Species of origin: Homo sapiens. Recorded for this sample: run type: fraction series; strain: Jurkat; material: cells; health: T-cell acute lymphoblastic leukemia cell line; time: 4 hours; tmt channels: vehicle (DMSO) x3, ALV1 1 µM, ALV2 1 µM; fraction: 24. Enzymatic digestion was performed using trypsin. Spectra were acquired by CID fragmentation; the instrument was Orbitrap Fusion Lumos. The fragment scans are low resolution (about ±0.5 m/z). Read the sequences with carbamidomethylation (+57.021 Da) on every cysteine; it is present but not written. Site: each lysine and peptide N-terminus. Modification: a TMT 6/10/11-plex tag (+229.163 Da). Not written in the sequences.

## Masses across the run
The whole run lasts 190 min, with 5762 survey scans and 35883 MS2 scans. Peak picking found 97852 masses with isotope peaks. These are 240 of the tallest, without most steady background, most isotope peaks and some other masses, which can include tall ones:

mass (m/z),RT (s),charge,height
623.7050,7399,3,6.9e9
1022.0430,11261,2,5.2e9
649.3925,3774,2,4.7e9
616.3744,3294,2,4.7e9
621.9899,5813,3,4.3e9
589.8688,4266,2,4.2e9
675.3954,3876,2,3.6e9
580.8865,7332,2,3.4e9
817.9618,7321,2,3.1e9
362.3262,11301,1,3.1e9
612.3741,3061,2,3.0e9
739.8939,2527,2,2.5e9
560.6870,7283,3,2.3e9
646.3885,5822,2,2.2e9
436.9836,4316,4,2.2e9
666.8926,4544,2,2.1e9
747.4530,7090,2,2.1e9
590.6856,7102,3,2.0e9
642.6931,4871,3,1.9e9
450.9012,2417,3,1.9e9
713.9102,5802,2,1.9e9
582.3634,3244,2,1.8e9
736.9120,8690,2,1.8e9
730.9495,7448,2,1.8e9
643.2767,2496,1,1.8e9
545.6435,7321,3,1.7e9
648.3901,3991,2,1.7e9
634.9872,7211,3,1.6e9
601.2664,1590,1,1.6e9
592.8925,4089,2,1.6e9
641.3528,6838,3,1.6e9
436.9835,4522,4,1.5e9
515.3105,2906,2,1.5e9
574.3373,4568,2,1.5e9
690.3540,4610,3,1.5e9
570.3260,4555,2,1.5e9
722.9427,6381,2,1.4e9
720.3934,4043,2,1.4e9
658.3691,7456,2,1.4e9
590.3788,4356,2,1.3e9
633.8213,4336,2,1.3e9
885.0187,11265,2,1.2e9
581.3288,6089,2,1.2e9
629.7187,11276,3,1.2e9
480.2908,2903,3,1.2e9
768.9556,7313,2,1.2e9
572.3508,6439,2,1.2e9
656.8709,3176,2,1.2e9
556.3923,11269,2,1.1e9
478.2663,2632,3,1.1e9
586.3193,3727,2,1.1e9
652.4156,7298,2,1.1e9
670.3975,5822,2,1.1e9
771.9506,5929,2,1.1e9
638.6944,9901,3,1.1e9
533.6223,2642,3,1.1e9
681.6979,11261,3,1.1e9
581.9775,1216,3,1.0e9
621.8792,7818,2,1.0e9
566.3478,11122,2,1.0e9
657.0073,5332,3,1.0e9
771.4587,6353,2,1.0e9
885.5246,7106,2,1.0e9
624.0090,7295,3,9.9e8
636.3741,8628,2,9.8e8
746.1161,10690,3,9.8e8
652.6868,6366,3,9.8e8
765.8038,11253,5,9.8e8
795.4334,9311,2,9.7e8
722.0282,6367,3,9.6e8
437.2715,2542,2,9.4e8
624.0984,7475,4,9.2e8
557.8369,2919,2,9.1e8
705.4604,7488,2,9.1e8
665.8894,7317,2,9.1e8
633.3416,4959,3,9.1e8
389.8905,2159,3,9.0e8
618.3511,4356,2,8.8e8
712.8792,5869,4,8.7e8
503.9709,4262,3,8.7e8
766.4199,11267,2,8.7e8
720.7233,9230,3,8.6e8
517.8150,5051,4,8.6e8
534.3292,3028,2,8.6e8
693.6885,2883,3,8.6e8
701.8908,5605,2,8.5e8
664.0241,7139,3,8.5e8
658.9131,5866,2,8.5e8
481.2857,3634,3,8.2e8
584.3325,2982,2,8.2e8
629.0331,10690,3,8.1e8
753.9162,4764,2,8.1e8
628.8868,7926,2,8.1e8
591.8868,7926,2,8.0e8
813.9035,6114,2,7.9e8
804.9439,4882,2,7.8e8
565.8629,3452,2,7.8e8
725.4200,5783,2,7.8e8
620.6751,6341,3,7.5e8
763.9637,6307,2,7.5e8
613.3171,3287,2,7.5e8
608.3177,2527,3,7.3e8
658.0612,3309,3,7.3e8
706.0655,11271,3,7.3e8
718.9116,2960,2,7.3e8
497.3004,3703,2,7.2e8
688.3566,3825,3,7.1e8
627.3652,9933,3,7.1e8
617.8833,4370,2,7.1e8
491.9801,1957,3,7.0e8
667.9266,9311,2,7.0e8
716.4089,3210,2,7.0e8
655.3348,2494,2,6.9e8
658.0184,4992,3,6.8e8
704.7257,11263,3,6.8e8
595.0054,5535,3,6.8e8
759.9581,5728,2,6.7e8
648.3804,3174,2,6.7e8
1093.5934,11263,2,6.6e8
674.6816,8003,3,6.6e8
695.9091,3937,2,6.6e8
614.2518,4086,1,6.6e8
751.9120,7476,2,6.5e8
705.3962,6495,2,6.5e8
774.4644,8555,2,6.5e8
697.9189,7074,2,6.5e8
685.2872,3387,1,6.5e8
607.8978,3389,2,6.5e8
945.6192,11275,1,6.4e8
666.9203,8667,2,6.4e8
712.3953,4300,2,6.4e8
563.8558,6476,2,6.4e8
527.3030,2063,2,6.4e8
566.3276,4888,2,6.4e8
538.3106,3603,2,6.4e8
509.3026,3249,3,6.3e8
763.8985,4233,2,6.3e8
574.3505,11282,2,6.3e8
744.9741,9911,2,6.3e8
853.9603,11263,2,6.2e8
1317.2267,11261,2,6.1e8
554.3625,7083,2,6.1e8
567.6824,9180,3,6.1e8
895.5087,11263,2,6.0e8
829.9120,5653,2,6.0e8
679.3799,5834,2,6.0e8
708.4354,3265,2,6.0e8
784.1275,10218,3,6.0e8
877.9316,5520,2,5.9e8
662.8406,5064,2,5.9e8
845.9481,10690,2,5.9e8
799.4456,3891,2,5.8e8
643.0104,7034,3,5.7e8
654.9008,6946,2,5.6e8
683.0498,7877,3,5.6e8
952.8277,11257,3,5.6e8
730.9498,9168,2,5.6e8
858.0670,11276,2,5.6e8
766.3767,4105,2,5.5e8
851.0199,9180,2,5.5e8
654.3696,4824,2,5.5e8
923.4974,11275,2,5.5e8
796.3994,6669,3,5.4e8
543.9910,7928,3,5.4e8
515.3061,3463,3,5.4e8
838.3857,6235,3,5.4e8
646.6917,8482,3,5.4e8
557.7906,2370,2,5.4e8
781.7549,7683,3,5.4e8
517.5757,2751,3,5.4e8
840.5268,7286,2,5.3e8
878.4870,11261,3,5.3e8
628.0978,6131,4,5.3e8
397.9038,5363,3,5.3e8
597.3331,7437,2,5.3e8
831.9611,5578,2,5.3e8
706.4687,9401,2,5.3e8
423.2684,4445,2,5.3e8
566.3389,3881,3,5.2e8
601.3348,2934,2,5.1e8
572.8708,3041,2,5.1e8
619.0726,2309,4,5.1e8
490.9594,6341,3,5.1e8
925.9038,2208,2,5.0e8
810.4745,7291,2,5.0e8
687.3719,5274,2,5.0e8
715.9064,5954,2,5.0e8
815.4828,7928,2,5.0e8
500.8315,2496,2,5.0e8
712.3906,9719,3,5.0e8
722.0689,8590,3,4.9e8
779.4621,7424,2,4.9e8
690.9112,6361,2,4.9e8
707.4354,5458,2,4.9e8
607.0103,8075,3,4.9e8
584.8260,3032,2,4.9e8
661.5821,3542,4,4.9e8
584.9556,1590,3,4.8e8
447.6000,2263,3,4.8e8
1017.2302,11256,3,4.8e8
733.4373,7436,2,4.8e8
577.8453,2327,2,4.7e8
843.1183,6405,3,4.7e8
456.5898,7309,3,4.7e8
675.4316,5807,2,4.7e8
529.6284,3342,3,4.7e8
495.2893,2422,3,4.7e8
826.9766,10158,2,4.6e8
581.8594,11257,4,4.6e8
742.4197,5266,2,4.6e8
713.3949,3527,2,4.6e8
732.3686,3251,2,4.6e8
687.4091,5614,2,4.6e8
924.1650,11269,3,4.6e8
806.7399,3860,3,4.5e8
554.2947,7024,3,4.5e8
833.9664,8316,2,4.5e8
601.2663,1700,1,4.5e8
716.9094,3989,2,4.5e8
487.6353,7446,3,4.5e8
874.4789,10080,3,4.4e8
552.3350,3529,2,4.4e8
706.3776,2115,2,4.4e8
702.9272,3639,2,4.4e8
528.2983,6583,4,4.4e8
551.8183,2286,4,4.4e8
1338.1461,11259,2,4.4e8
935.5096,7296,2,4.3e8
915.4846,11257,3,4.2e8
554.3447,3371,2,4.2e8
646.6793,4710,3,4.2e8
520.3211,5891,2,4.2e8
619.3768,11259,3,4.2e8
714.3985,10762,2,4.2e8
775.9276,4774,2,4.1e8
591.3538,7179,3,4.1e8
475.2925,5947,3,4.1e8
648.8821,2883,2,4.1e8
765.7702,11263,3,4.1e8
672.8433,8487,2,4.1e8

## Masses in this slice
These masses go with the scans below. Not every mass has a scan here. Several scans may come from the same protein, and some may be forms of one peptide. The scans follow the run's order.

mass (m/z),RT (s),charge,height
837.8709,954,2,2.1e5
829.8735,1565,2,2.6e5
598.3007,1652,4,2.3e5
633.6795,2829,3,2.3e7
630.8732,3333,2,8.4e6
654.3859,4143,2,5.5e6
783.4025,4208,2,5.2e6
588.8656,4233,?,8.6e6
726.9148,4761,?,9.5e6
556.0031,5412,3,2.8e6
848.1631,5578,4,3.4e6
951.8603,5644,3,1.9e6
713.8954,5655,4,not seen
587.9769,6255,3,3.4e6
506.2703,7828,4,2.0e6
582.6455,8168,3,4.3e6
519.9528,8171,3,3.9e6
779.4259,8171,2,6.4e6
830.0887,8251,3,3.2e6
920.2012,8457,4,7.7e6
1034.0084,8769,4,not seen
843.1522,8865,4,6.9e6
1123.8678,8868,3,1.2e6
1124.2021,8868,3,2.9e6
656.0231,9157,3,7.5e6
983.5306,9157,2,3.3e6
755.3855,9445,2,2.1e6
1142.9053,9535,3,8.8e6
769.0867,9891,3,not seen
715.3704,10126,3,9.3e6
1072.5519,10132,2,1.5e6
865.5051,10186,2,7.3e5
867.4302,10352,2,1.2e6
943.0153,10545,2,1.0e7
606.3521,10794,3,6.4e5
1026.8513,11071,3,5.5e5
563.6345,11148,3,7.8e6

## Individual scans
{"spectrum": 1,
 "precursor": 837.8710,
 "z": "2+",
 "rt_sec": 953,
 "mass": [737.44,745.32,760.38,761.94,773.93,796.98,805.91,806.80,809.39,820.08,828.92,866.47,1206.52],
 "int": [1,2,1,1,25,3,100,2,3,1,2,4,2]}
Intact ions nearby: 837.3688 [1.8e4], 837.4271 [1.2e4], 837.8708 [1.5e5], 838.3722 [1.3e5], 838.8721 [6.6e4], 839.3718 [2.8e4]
Fragment matches:
809.39,y6
737.44,b5
866.47,b6 +E
Top candidate: TTSSMEPNEM[Oxidation]M[Oxidation]R (high, 90%)

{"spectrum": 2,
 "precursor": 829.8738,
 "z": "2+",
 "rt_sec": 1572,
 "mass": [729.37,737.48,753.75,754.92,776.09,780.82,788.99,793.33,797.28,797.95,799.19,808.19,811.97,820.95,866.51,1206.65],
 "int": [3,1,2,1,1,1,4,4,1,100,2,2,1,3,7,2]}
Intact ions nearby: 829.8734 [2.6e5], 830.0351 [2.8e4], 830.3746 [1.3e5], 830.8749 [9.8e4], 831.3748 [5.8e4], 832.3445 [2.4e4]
Fragment matches:
793.33,y6
866.51,b6
1206.65,b9 +PNE
820.95,prec-H2O^2
Top candidate: TTSSMEPNEM[Oxidation]MR (low, 45%) / TTSSMEPNEMM[Oxidation]R (low, 40%)

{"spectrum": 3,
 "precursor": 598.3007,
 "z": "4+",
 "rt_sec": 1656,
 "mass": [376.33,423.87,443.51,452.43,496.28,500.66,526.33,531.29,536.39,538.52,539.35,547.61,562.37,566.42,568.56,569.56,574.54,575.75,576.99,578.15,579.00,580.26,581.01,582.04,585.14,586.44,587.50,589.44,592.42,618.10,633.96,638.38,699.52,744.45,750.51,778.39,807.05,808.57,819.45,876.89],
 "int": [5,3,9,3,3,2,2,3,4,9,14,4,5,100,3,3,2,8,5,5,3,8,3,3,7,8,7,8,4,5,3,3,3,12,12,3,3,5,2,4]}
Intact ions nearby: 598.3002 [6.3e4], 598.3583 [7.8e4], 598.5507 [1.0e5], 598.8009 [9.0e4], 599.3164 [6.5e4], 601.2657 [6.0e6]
Fragment matches:
376.33,y1 +K
539.35,y2 +Y
638.38,y3 +V
750.51,y10^2
807.05,y11^2 +L
538.52,y11^3
531.29,b3 +ATE
778.39,b5 +SC
744.45,b11^2
876.89,b13^2 +QH
Top candidate: ATESCLSEQHDQHVYK (very high, 99%)

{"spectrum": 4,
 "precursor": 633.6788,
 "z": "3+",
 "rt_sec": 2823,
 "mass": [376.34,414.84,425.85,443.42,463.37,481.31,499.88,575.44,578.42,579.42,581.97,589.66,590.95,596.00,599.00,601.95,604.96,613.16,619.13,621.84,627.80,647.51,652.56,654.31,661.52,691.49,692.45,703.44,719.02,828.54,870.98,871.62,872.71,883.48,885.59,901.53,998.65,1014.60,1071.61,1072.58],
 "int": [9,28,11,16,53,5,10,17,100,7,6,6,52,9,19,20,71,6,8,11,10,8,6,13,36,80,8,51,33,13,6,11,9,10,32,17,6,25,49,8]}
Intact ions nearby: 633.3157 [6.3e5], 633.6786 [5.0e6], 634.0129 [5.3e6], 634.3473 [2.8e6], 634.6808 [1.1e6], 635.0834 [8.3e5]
Fragment matches:
376.34,y1 +K
463.37,y2 +S
578.42,y3 +D
691.49,y4 +L
828.54,y5 +H
414.84,y5^2
885.59,y6 +G
443.42,y6^2
998.65,y7 +L
499.88,y7^2
599.00,y9^2 +PT
575.44,b3 +DTE
703.44,b4 +Q
901.53,b6 +PT
1014.60,b7 +L
1071.61,b8 +G
604.96,b9^2 +H
661.52,b10^2 +L
719.02,b11^2 +D
883.48,b6-H2O
596.00,b9-H2O^2
652.56,b10-H2O^2
627.80,prec-H2O^3
579.42,y3 M+1
692.45,y4 M+1
1072.58,b8 M+1
Top candidate: DTEQPTLGHLDSK (very high, 99%)

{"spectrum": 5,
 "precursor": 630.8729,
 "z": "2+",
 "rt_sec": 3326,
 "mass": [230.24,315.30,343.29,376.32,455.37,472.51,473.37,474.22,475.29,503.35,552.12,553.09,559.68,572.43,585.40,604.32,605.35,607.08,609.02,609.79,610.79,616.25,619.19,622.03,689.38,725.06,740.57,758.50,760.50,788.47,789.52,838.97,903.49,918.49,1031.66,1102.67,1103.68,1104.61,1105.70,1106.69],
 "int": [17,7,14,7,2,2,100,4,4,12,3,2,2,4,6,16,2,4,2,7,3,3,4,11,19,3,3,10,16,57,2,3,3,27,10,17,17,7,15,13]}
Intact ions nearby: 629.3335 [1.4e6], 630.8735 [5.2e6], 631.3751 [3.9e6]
Fragment matches:
376.32,y1 +K
473.37,y2 +P
572.43,y3 +V
758.50,y5 +EG
918.49,y6 +C
343.29,b1 +L
503.35,b2 +C
689.38,b4 +EG
788.47,b5 +V
455.37,y2-H2O
740.57,y5-H2O
315.30,a1
475.29,a2
604.32,a3
760.50,a5
622.03,prec-H2O^2
474.22,y2 M+1
789.52,b5 M+1
Top candidate: LCEGVPK (very high, 99%)

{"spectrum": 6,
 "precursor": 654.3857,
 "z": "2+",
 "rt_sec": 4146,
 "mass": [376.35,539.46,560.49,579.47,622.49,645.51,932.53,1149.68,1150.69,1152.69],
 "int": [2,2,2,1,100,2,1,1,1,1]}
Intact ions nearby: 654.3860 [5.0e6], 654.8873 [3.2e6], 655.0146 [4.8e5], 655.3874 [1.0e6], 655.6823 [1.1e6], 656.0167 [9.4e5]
Fragment matches:
376.35,y1 +K
560.49,y3 +AL
645.51,prec-H2O^2
Top candidate: EM[Oxidation]IEALK (low, 45%) / EM[Oxidation]LEALK (low, 45%)

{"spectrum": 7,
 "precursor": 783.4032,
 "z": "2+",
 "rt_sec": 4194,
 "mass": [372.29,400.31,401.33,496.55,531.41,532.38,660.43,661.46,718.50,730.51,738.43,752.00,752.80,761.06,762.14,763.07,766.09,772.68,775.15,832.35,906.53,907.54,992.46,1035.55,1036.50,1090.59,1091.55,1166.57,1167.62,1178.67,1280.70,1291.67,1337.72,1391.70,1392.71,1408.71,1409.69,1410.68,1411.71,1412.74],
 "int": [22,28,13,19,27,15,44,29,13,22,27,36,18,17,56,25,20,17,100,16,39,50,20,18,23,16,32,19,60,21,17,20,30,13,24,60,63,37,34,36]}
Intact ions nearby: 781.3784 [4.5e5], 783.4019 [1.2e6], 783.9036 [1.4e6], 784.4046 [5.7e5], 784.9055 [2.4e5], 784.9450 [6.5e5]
Fragment matches:
906.53,y8
1035.55,y9 +E
1166.57,y10 +M
400.31,b2 +GI
531.41,b3 +M
660.43,b4 +E
1090.59,b8
1391.70,b11 +SLT
718.50,y6-NH3
372.29,a2 or y3-NH3
Top candidate: GIMEGNCVSLTR (high, 90%)

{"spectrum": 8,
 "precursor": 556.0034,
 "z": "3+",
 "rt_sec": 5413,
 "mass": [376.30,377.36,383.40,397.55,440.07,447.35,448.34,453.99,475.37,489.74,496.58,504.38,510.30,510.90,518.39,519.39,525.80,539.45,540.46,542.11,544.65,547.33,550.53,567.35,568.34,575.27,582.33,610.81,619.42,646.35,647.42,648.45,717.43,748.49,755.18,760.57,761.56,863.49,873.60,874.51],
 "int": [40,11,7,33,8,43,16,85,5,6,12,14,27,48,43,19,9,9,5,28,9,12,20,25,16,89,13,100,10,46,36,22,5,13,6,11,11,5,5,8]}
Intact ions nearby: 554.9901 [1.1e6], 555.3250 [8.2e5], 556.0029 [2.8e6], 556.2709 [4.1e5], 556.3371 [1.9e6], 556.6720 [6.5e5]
Fragment matches:
376.30,y1 +K
447.35,y2 +A
518.39,y3 +A
647.42,y4 +E
760.57,y5 +L
873.60,y6 +L
550.53,y8^2 +PE
567.35,b3 +SLH
397.55,b5^2 +PE
453.99,b6^2 +L
510.30,b7^2 +L
575.27,b8^2 +E
610.81,b9^2 +A
646.35,b10^2 +A
539.45,a3
377.36,y1 M+1
448.34,y2 M+1
519.39,y3 M+1
Top candidate: SLHPELLEAAK (very high, 99%)

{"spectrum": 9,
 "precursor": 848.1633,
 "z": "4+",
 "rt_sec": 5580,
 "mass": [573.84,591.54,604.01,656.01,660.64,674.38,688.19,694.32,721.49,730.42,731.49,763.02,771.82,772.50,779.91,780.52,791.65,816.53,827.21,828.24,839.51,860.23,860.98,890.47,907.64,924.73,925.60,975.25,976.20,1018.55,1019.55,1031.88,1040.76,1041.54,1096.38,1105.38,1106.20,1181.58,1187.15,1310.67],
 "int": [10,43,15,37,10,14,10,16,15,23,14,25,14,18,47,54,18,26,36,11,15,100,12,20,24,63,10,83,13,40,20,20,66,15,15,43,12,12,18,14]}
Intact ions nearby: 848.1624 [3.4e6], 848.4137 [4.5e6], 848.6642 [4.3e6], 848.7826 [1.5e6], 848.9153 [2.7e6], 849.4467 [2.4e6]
Fragment matches:
604.01,y11^2
660.64,y12^2 +L
779.91,y15^2 +PAA
860.23,y16^2 +C
573.84,y16^3
924.73,y17^2 +E
975.25,y18^2 +T
1040.76,y19^2 +M
694.32,y19^3
1105.38,y20^2 +E
791.65,y21^3 +Y
674.38,b4
890.47,b6 +SE
1018.55,b7 +Q
1181.58,b8 +Y
1310.67,b9 +E
656.01,b9^2
1019.55,b7 M+1
Top candidate: EDLSSEQYEMTECPAALAPVRPTHSSVR (high, 90%)

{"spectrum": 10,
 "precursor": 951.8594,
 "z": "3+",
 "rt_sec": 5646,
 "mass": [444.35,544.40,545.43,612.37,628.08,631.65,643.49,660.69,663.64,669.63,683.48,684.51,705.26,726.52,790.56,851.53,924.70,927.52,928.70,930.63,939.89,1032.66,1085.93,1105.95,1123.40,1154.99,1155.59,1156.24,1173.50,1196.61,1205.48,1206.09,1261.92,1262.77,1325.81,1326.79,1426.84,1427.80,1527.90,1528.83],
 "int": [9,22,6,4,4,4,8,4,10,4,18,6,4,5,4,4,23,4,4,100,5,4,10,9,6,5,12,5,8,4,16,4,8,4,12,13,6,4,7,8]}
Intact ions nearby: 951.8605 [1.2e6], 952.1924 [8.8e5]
Fragment matches:
544.40,y3 +PAK
643.49,y4 +V
790.56,y5 +M[Oxidation]
927.52,y6 +H
1325.81,y10
663.64,y10^2
1085.93,y19^2
1205.48,y22^2 +PAA
1261.92,y23^2 +L
444.35,b2 +TL
612.37,b4 +PA
683.48,b5 +A
851.53,b7 +PA
1527.90,b14
1105.95,b20^2
1155.59,b21^2 +V
669.63,b12-H2O^2
545.43,y3 M+1
684.51,b5 M+1
1528.83,b14 M+1
Top candidate: TLPAAPASTNTTATPSLTHM[Oxidation]VPAK via the M+1 peak (moderate, 65%) / TLPAAPASTN[Deamidated]TTATPSLTHM[Oxidation]VPAK (very low, 30%)

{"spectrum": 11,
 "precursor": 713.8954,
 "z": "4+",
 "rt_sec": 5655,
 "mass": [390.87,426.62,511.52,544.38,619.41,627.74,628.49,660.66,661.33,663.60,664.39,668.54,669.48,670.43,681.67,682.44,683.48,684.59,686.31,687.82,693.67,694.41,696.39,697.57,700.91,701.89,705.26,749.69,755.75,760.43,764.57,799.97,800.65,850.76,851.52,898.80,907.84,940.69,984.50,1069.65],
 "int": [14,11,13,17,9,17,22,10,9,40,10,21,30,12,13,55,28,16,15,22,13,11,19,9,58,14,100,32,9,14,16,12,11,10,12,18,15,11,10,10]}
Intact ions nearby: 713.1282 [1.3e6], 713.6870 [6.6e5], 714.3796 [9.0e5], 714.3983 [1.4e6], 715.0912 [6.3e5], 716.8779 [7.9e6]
Fragment matches:
544.38,y3 +PAK
663.60,y10^2
749.69,y12^2 +AT
799.97,y13^2 +T
850.76,y14^2 +T
907.84,y15^2 +N
851.52,b7
764.57,b14^2
669.48,b12-H2O^2
705.26,b13-H2O^2
Top candidate: TLPAAPASTNTTATPSLTHM[Oxidation]VPAK (high, 90%)

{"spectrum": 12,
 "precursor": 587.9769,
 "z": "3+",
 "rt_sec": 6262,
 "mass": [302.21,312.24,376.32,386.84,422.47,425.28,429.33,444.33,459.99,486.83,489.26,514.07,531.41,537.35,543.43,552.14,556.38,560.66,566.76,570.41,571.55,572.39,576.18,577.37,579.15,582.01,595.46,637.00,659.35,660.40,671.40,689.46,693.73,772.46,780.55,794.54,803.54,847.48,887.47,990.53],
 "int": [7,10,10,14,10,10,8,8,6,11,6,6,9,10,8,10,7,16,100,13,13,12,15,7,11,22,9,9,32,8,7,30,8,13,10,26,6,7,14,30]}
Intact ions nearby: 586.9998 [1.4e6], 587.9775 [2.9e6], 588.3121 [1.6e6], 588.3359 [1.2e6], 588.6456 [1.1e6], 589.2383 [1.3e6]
Fragment matches:
312.24,y2 +HR
425.28,y3 +L
659.35,y5 +SM[Oxidation]
772.46,y6 +L
386.84,y6^2
887.47,y7 +D
444.33,y7^2
537.35,y8^2 +W
531.41,b3 +SLT
689.46,b5 +GT
990.53,b7 +WD
794.54,b12^2
570.41,b4-H2O
671.40,b5-H2O
429.33,b6-H2O^2
486.83,b7-H2O^2
543.43,b8-H2O^2
582.01,prec-H2O^3
Top candidate: SLTGTWDLSM[Oxidation]LHR (very high, 99%)

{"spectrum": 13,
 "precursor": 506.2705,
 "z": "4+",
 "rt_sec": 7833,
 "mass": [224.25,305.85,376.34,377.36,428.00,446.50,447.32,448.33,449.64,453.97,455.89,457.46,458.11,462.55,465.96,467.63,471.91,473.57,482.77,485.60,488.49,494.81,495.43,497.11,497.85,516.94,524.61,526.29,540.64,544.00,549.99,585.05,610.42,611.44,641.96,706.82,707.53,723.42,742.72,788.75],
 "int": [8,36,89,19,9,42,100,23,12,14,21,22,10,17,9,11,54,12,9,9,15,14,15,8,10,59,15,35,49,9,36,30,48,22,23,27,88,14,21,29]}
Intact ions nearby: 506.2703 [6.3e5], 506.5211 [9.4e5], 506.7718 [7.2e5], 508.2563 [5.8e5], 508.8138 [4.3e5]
Fragment matches: no assignments
Top candidate: no reliable match

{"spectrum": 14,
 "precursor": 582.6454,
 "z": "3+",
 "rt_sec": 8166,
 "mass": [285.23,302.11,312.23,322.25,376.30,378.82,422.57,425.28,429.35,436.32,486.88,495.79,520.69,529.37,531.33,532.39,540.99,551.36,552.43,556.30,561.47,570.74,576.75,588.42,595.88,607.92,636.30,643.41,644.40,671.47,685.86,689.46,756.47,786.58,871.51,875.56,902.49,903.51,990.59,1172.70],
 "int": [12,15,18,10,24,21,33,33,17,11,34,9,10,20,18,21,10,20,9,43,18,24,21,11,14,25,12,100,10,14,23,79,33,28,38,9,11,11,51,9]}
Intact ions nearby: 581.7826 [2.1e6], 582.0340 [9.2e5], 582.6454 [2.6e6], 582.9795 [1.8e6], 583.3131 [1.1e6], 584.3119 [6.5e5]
Compared with scan 12, the neutral mass is about 15.99 Da lighter. The peaks in common include scan 12's b3, b5, b7, y2 and y3. Moved by the same mass, divided by the ion's charge: that scan's b12^2 to 786.58, y5 to 643.41, y6 to 756.47, y6^2 to 378.82, y7 to 871.51.
Fragment matches:
312.23,y2 +HR
425.28,y3 +L
556.30,y4 +M
643.41,y5 +S
322.25,y5^2
756.47,y6 +L
378.82,y6^2
871.51,y7 +D
436.32,y7^2
529.37,y8^2 +W
531.33,b3 +SLT
588.42,b4 +G
689.46,b5 +T
875.56,b6 +W
990.59,b7 +D
495.79,b7^2
595.88,b9^2 +LS
786.58,b12^2 +MLH
671.47,b5-H2O
429.35,b6-H2O^2
486.88,b7-H2O^2
1172.70,b9-H2O
576.75,prec-H2O^3
644.40,y5 M+1
Top candidate: SLTGTWDLSMLHR (very high, 99%)

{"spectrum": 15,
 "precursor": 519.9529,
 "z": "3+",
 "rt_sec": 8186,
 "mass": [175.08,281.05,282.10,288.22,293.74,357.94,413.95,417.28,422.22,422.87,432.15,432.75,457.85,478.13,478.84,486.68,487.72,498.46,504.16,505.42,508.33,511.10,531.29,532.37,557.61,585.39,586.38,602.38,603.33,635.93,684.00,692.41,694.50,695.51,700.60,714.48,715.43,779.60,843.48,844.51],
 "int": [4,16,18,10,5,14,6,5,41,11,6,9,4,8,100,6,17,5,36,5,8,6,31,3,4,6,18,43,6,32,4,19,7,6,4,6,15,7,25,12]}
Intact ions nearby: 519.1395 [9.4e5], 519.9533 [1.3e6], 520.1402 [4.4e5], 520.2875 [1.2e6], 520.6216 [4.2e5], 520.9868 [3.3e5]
Fragment matches:
175.08,y1 +R
288.22,y2 +I
417.28,y3 +E
531.29,y4 +N
602.38,y5 +A
715.43,y6 +L
422.87,y7^2 +E
586.38,b4
714.48,b5 +Q
843.48,b6 +E
422.22,b6^2
478.84,b7^2 +L
635.93,b10^2 +ANE
692.41,b11^2 +I
585.39,y5-NH3
505.42,b8-H2O^2
357.94,b5^2 or y6^2
532.37,y4 M+1
603.33,y5 M+1
Top candidate: DGLAQELANEIR (very high, 99%)

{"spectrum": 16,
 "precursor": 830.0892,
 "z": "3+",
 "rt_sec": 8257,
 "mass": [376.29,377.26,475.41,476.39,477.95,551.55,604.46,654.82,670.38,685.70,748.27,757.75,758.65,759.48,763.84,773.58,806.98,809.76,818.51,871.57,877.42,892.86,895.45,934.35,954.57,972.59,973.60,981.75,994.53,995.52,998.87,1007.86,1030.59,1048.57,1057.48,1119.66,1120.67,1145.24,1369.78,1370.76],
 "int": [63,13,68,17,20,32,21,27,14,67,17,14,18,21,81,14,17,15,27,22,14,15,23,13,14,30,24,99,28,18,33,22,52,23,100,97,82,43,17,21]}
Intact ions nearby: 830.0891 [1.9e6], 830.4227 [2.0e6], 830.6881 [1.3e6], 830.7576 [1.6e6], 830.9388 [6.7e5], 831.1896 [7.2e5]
Fragment matches:
376.29,y1 +K
475.41,y2 +V
604.46,y3 +E
994.53,y7
1369.78,y10 +PDY
685.70,y10^2
809.76,y12^2 +TF
871.57,b6
972.59,b7 +T
1119.66,b8 +F
748.27,b11^2 +PDY
892.86,b14^2 +SDS
1057.48,b17^2 +TEV
954.57,b7-H2O
1007.86,b16^2 or y16-H2O^2
377.26,y1 M+1
476.39,y2 M+1
995.52,y7 M+1
1120.67,b8 M+1
Top candidate: QVEDGLTFPDYSDSTEVK (high, 90%)

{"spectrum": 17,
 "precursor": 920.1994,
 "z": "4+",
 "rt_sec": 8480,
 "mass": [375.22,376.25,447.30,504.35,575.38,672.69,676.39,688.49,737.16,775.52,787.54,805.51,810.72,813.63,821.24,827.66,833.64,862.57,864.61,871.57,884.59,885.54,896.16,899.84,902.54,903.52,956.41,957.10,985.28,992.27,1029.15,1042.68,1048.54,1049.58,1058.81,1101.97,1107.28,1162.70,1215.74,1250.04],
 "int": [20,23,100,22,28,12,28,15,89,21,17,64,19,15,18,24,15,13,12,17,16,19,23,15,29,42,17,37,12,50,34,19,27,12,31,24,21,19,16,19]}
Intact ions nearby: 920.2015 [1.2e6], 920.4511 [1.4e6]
Fragment matches: no assignments
Top candidate: unassigned

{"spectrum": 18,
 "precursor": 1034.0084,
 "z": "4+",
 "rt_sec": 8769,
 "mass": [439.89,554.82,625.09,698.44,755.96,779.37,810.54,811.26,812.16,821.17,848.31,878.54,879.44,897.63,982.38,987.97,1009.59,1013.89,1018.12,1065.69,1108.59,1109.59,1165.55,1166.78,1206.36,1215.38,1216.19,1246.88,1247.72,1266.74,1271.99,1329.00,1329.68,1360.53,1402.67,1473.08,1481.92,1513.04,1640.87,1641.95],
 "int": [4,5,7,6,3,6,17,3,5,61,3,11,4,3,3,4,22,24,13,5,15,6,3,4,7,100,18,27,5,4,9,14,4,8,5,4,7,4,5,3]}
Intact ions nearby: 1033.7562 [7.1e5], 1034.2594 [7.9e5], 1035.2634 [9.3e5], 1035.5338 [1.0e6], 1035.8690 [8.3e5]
Fragment matches:
897.63,y8
1246.88,y23^2
779.37,b5
878.54,b6 +V
1009.59,b7 +M
1108.59,b8 +V
1165.55,b9 +G
1266.74,b10 +T
1640.87,b13 +FNL
821.17,b13^2
1109.59,b8 M+1
1641.95,b13 M+1
Top candidate: NANSYVMVGTFNLPSDGSAVDVHINM[Oxidation]EQAPIQSEPR (high, 90%)

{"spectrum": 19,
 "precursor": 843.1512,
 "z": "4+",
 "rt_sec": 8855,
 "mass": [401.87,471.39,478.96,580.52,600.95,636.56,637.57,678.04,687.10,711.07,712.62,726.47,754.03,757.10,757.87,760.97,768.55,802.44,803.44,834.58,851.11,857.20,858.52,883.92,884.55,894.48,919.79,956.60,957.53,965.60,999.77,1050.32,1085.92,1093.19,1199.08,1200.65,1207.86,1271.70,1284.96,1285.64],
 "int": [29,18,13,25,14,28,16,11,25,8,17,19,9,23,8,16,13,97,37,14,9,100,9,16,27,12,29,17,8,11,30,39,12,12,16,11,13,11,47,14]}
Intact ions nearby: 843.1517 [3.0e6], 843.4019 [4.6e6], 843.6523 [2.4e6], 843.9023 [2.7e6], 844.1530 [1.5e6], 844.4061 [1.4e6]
Fragment matches:
802.44,y7
401.87,y7^2
580.52,y8^2 +K
711.07,y10^2 +FN
768.55,y11^2 +D
883.92,y13^2 +AC
919.79,y14^2 +A
999.77,y15^2 +C
1050.32,y16^2 +T
1085.92,y17^2 +A
1207.86,y19^2 +DE
471.39,b2 +LQ
726.47,b5 +PSA
956.60,b7 +MV
478.96,b7^2
1200.65,b9 +DE
1271.70,b10 +A
636.56,b10^2
687.10,b11^2 +T
1284.96,b19^2
803.44,y7 M+1
957.53,b7 M+1
Top candidate: LQPSAMVDEATCAACDFNKPGANCQR (very high, 99%)

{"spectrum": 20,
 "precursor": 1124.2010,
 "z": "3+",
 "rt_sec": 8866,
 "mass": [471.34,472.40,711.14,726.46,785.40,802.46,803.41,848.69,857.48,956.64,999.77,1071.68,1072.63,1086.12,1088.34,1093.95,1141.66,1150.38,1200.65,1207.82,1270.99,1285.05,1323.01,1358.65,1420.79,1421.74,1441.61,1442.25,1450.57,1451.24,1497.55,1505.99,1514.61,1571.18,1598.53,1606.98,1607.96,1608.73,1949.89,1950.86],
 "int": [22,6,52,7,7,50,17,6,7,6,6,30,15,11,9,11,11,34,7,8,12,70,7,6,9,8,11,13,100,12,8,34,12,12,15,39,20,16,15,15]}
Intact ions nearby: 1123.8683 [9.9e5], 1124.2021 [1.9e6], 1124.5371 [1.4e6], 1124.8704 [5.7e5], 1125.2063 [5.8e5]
Fragment matches:
999.77,y15^2
1086.12,y17^2 +AT
1150.38,y18^2 +E
1207.82,y19^2 +D
1323.01,y21^2 +MV
1358.65,y22^2 +A
1450.57,y24^2 +PS
471.34,b2 +LQ
726.46,b5 +PSA
857.48,b6 +M
956.64,b7 +V
1071.68,b8 +D
1200.65,b9 +E
802.46,b13^2
1949.89,b16 +ACD
1285.05,b19^2 +FNK
1598.53,b25^2
785.40,y7-H2O
1141.66,y18-H2O^2
1441.61,y24-H2O^2
1505.99,y25-H2O^2
1514.61,y25^2 or b12-H2O
472.40,b2 M+1
1072.63,b8 M+1
1950.86,b16 M+1
Top candidate: LQPSAMVDEATCAACDFNKPGAN[Deamidated]CQR (low, 45%) / LQPSAMVDEATCAACDFN[Deamidated]KPGANCQR (very low, 20%) / LQPSAMVDEATCAACDFNKPGANCQ[Deamidated]R (very low, 15%) / LQPSAMVDEATCAACDFNKPGANCQR via the M+1 peak (very low, 5%)

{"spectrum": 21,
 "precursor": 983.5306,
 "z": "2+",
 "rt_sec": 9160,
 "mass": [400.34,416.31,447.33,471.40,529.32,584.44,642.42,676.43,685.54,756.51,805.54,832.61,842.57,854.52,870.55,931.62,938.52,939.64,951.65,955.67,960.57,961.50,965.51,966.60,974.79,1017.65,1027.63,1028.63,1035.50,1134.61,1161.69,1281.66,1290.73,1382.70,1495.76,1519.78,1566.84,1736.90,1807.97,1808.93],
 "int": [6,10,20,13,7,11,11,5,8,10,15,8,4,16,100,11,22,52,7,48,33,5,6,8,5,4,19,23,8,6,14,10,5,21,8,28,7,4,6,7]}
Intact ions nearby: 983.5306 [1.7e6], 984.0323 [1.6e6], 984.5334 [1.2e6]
Fragment matches:
447.33,y2 +AK
676.43,y4 +ND
805.54,y5 +E
1035.50,y7 +S[Formyl]D
1134.61,y8 +V
1281.66,y9 +F
1382.70,y10 +T
1495.76,y11 +I
1566.84,y12 +A
400.34,b2 +GL
471.40,b3 +A
584.44,b4 +I
685.54,b5 +T
832.61,b6 +F
931.62,b7 +V
1161.69,b9 +S[Formyl]D
1290.73,b10 +E
1519.78,b12 +ND
1017.65,y7-H2O
1028.63,b8-H2O
974.79,prec-H2O^2
Top candidate: GLAITFVS[Formyl]DENDAK (high, 90%)

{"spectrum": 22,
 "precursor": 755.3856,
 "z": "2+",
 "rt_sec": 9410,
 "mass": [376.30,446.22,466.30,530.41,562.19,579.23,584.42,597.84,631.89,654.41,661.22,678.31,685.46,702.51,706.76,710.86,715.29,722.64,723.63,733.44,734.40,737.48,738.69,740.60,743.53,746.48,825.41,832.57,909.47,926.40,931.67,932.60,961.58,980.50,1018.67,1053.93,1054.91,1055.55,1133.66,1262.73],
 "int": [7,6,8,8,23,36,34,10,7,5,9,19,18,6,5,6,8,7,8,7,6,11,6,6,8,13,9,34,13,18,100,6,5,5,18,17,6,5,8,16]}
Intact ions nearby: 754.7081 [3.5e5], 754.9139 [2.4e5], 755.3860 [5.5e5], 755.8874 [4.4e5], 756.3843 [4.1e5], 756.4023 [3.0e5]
Relative to scan 21, this peptide measures about 456.29 Da lighter. Shared peaks include that scan's b4, b5, b6 and b7. Moved by the same mass: scan 21's y7 to 579.23 (y5 here), y8 to 678.31 (y6 here), y9 to 825.41 (y7 here), y10 to 926.40 (y8 here).
Fragment matches:
579.23,y5
678.31,y6 +V
825.41,y7 +F
926.40,y8 +T
584.42,b4
685.46,b5 +T
832.57,b6 +F
931.67,b7 +V
1018.67,b8 +S
1133.66,b9 +D
1262.73,b10 +E
562.19,y5-NH3
661.22,y6-NH3
909.47,y8-NH3
746.48,prec-H2O^2
932.60,b7 M+1
Top candidate: GLAITFVSDEND (very high, 99%)

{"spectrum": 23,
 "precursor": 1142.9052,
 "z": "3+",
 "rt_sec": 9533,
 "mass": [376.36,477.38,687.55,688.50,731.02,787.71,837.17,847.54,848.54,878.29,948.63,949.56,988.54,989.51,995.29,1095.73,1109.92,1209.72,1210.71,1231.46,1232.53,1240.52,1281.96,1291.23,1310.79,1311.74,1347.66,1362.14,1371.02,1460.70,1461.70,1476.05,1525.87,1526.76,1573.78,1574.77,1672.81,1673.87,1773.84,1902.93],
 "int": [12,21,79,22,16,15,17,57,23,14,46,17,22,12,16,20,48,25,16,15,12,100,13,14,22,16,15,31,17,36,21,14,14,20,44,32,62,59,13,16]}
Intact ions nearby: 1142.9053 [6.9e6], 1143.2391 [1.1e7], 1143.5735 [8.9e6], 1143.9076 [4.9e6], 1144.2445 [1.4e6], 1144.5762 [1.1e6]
Fragment matches:
376.36,y1 +K
477.38,y2 +T
687.55,y4 +PI
847.54,y5 +C
948.63,y6 +T
1095.73,y7 +F
1209.72,y8 +N
1310.79,y9 +T
1525.87,y11 +SQ
878.29,y13^2 +TQ
988.54,b8
1347.66,b11 +DED
1460.70,b12 +I
731.02,b12^2
1573.78,b13 +I
787.71,b13^2
1672.81,b14 +V
837.17,b14^2
1773.84,b15 +T
995.29,b17^2 +QS
1109.92,b19^2 +QT
1240.52,b21^2 +NF
1371.02,b23^2 +TC
1476.05,b25^2 +PI
1281.96,b22-H2O^2
688.50,y4 M+1
848.54,y5 M+1
949.56,y6 M+1
989.51,b8 M+1
1210.71,y8 M+1
1311.74,y9 M+1
1461.70,b12 M+1
1574.77,b13 M+1
1673.87,b14 M+1
Top candidate: EADGTEGVDEDIIVTQSQTNFTCPITK (very high, 99%)

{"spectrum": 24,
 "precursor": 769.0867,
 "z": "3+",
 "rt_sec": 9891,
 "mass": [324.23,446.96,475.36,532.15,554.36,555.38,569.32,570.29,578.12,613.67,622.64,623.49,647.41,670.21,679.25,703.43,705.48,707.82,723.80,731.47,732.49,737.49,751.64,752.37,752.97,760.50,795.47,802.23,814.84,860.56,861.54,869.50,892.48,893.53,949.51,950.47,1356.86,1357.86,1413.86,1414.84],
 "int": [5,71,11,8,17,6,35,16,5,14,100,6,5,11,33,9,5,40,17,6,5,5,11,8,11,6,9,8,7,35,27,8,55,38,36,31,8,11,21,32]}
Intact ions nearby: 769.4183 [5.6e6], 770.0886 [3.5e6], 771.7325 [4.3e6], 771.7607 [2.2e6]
Fragment matches:
569.32,y5
795.47,y7 +PE
892.48,y8 +P
446.96,y8^2
949.51,y9 +G
475.36,y9^2
532.15,y10^2 +L
723.80,y14^2
731.47,b4
860.56,b5 +E
622.64,b9^2
1356.86,b10 +L
679.25,b10^2
1413.86,b11 +G
707.82,b11^2
613.67,b9-H2O^2
670.21,b10-H2O^2
703.43,a4
570.29,y5 M+1
893.53,y8 M+1
Top candidate: QLFLEPSQALGPPEPPEAR (high, 90%)

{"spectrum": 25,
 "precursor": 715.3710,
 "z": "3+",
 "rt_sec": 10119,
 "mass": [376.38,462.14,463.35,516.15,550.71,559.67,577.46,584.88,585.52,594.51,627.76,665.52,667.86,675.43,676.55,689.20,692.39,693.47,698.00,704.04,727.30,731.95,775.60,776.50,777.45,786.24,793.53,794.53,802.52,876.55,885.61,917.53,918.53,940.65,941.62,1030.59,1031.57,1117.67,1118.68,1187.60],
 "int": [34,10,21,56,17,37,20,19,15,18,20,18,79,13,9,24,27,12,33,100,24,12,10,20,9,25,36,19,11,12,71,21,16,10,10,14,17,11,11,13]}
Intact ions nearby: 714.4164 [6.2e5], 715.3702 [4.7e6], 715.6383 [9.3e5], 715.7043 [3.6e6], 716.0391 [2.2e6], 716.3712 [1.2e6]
Fragment matches:
376.38,y1 +K
463.35,y2 +S
577.46,y3 +N
692.39,y4 +D
793.53,y5 +T
940.65,y6 +F
802.52,b5
917.53,b6 +D
1030.59,b7 +L
516.15,b7^2
1117.67,b8 +S
559.67,b8^2
675.43,y4-NH3
693.47,y4 M+1
794.53,y5 M+1
918.53,b6 M+1
Top candidate: GECLLDLSSFTDNSK (very high, 99%)

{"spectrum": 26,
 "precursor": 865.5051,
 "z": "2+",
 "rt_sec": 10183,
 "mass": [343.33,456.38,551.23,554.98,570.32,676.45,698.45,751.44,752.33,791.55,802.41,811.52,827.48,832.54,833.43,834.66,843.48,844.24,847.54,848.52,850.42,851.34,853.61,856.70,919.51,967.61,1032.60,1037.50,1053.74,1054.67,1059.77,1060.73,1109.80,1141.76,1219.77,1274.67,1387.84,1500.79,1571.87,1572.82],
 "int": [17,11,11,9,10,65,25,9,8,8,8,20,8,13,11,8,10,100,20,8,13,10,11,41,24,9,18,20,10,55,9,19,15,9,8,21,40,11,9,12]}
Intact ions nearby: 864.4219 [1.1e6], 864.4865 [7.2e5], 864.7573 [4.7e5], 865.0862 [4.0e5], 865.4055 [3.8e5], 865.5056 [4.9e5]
Fragment matches:
676.45,y6
791.55,y7 +D
919.51,y9 +GA
1032.60,y10 +L
1274.67,y12 +NQ
1387.84,y13 +L
343.33,b1 +I
456.38,b2 +L
570.32,b3 +N
698.45,b4 +Q
811.52,b5 +L
1054.67,b8 +GAD
1141.76,b9 +S
856.70,prec-H2O^2
Top candidate: ILNQLGADSLTSLR (very high, 99%)

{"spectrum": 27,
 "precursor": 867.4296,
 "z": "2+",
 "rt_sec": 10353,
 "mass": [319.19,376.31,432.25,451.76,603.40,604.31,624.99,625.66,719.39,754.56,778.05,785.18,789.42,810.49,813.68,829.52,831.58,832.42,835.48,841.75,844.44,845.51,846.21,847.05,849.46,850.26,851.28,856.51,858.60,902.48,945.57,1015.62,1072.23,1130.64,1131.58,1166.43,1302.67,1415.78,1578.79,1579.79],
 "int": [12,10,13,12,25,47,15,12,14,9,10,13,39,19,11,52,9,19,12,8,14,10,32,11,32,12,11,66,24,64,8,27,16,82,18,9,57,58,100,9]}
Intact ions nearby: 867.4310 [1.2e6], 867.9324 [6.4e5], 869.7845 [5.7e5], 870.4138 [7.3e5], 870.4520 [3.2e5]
Fragment matches:
319.19,y2 +YH
432.25,y3 +L
604.31,y5 +GD
719.39,y6 +D
832.42,y7 +L
945.57,y8 +I
1131.58,y9 +W
603.40,b3 +CNV
789.42,b4 +W
902.48,b5 +I
1015.62,b6 +L
1130.64,b7 +D
1302.67,b9 +GD
1415.78,b10 +L
1578.79,b11 +Y
858.60,prec-H2O^2
1579.79,b11 M+1
Top candidate: CNVWILDGDLYH (very high, 99%)

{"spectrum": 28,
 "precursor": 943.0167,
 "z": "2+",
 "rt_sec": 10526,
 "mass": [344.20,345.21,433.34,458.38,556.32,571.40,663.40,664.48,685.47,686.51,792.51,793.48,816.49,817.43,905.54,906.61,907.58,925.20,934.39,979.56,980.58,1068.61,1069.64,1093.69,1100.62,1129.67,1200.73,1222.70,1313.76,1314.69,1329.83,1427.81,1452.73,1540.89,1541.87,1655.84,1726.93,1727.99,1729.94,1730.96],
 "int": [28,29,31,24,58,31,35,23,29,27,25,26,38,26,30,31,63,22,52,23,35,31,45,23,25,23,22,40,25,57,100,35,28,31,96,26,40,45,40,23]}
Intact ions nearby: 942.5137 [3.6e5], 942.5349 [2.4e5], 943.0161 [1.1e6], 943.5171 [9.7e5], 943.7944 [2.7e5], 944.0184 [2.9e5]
Fragment matches:
433.34,y2 +GK
663.40,y4 +TE
792.51,y5 +E
905.54,y6 +I
1068.61,y7 +Y
1313.76,y9 +NM
345.21,b1 +D
458.38,b2 +L
571.40,b3 +L
685.47,b4 +N
816.49,b5 +M
979.56,b6 +Y
817.43,b5 M+1
Top candidate: DLLNMYIETEGK via the M+1 peak (high, 90%)

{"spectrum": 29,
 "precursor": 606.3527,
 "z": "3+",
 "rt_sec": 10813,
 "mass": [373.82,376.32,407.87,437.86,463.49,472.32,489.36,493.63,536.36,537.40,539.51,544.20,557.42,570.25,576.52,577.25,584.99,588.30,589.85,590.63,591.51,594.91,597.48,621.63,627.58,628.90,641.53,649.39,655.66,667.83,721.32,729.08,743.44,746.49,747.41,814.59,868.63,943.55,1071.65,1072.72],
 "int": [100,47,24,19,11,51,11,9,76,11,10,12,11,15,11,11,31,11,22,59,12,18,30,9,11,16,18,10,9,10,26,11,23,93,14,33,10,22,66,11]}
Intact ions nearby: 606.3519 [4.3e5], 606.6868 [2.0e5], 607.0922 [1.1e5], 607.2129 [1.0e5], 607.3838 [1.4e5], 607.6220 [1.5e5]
Fragment matches:
376.32,y1 +K
536.36,y2 +C
649.39,y3 +I
746.49,y4 +P
373.82,y4^2
437.86,y5^2 +Q
743.44,b4
814.59,b5 +A
407.87,b5^2
943.55,b6 +E
472.32,b6^2
1071.65,b7 +Q
584.99,b8^2 +P
641.53,b9^2 +I
721.32,b10^2 +C
463.49,b6-H2O^2
537.40,y2 M+1
747.41,y4 M+1
1072.72,b7 M+1
Top candidate: WLTLAEQPICK (very high, 99%)

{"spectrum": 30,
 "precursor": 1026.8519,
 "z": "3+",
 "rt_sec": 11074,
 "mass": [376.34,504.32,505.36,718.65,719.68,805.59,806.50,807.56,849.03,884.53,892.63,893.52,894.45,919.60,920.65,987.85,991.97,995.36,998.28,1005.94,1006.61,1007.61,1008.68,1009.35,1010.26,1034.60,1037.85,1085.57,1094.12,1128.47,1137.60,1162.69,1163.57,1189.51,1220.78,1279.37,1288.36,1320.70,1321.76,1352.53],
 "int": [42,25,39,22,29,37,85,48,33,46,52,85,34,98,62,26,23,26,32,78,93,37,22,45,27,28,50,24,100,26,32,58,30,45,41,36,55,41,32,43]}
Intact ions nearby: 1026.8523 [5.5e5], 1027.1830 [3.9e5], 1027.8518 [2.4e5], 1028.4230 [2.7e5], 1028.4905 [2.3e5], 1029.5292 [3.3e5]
Fragment matches:
376.34,y1 +K
504.32,y2 +Q
718.65,y4 +DV
805.59,y5 +S
892.63,y6 +S
806.50,b5
919.60,b6 +L
1034.60,b7 +D
1220.78,b9 +Q[Deamidated]G
849.03,b13^2
1037.85,b16^2 +YDV
1094.12,b17^2 +L
1288.36,b21^2
1352.53,b22^2 +Q
1279.37,b21-H2O^2
807.56,b5 M+1
920.65,b6 M+1
Top candidate: FTSQLLDQ[Deamidated]GTSQCYDVLSSDVQK (moderate, 70%) / FTSQLLDQGTSQ[Deamidated]CYDVLSSDVQK (very low, 20%)

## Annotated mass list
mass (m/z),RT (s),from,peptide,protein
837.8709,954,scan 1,TTSSMEPNEM[Oxidation]M[Oxidation]R,MARK2
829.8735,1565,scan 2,TTSSMEPNEM[Oxidation]MR (site uncertain),MARK2
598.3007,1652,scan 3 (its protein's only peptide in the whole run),ATESCLSEQHDQHVYK,HENMT1 (rests on one peptide)
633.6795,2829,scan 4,DTEQPTLGHLDSK,MARK2
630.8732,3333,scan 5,LCEGVPK,TBC1D2B
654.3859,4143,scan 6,EM[Oxidation]IEALK (I or L uncertain),IFIT3 (or a close relative)
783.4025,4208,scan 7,GIMEGNCVSLTR,RBL1
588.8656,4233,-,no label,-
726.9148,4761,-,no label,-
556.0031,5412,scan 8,SLHPELLEAAK,ARHGAP5
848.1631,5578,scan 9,EDLSSEQYEMTECPAALAPVRPTHSSVR,KDM4A
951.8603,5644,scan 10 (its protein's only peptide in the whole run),TLPAAPASTNTTATPSLTHM[Oxidation]VPAK via the M+1 peak (uncertain),PHACTR4 (rests on one peptide)
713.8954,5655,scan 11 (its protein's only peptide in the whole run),TLPAAPASTNTTATPSLTHM[Oxidation]VPAK,PHACTR4 (rests on one peptide)
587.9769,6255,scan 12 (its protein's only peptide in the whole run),SLTGTWDLSM[Oxidation]LHR,MAN2B2 (rests on one peptide)
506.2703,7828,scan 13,no label,-
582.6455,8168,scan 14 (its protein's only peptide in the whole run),SLTGTWDLSMLHR,MAN2B2 (rests on one peptide)
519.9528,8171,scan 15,DGLAQELANEIR,ARHGAP5
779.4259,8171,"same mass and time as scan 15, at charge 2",DGLAQELANEIR,ARHGAP5
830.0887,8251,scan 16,QVEDGLTFPDYSDSTEVK,KDM4A
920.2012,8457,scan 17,no label,-
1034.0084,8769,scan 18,NANSYVMVGTFNLPSDGSAVDVHINM[Oxidation]EQAPIQSEPR,BAG6
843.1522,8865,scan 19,LQPSAMVDEATCAACDFNKPGANCQR,POLE
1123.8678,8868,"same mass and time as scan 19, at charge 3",LQPSAMVDEATCAACDFNKPGANCQR,POLE
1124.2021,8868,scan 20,LQPSAMVDEATCAACDFNKPGAN[Deamidated]CQR (uncertain),POLE
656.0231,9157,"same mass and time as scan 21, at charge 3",GLAITFVS[Formyl]DENDAK,DDX39A (or a close relative)
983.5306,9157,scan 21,GLAITFVS[Formyl]DENDAK,DDX39A (or a close relative)
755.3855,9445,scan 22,GLAITFVSDEND,DDX39A (or a close relative)
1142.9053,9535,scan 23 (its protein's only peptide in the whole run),EADGTEGVDEDIIVTQSQTNFTCPITK,NSMCE2 (rests on one peptide)
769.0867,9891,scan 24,QLFLEPSQALGPPEPPEAR,PTCD1
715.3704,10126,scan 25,GECLLDLSSFTDNSK,RBL1
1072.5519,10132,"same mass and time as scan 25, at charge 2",GECLLDLSSFTDNSK,RBL1
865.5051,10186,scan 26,ILNQLGADSLTSLR,BTF3
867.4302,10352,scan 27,CNVWILDGDLYH,DYNC1LI1 (or a close relative)
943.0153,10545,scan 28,DLLNMYIETEGK via the M+1 peak,HSPH1
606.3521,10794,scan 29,WLTLAEQPICK,TNPO1 (or a close relative)
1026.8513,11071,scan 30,FTSQLLDQ[Deamidated]GTSQCYDVLSSDVQK (site uncertain),GNPAT
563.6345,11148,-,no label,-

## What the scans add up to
- Scans 1, 2 and 4: 2 peptides of Serine/threonine-protein kinase MARK2 (MARK2, Q7KZI7). These scans cover residues 15-27 and 701-712 of its 788 residues.
- Scans 7 and 25: 2 peptides of Retinoblastoma-like protein 1 (RBL1, P28749). These scans cover residues 78-89 and 286-300 of its 1068 residues.
- Scans 8 and 15: 2 peptides of Rho GTPase-activating protein 5 (ARHGAP5, Q13017). These scans cover residues 604-615 and 1349-1359 of its 1502 residues.
- Scans 9 and 16: 2 peptides of Lysine-specific demethylase 4A (KDM4A, O75164). These scans cover residues 418-463 of its 1064 residues.
- Scans 21 and 22: 2 peptides of ATP-dependent RNA helicase DDX39A (DDX39A, O00148). These scans cover residues 384-397 of its 427 residues. Each could also come from a close relative.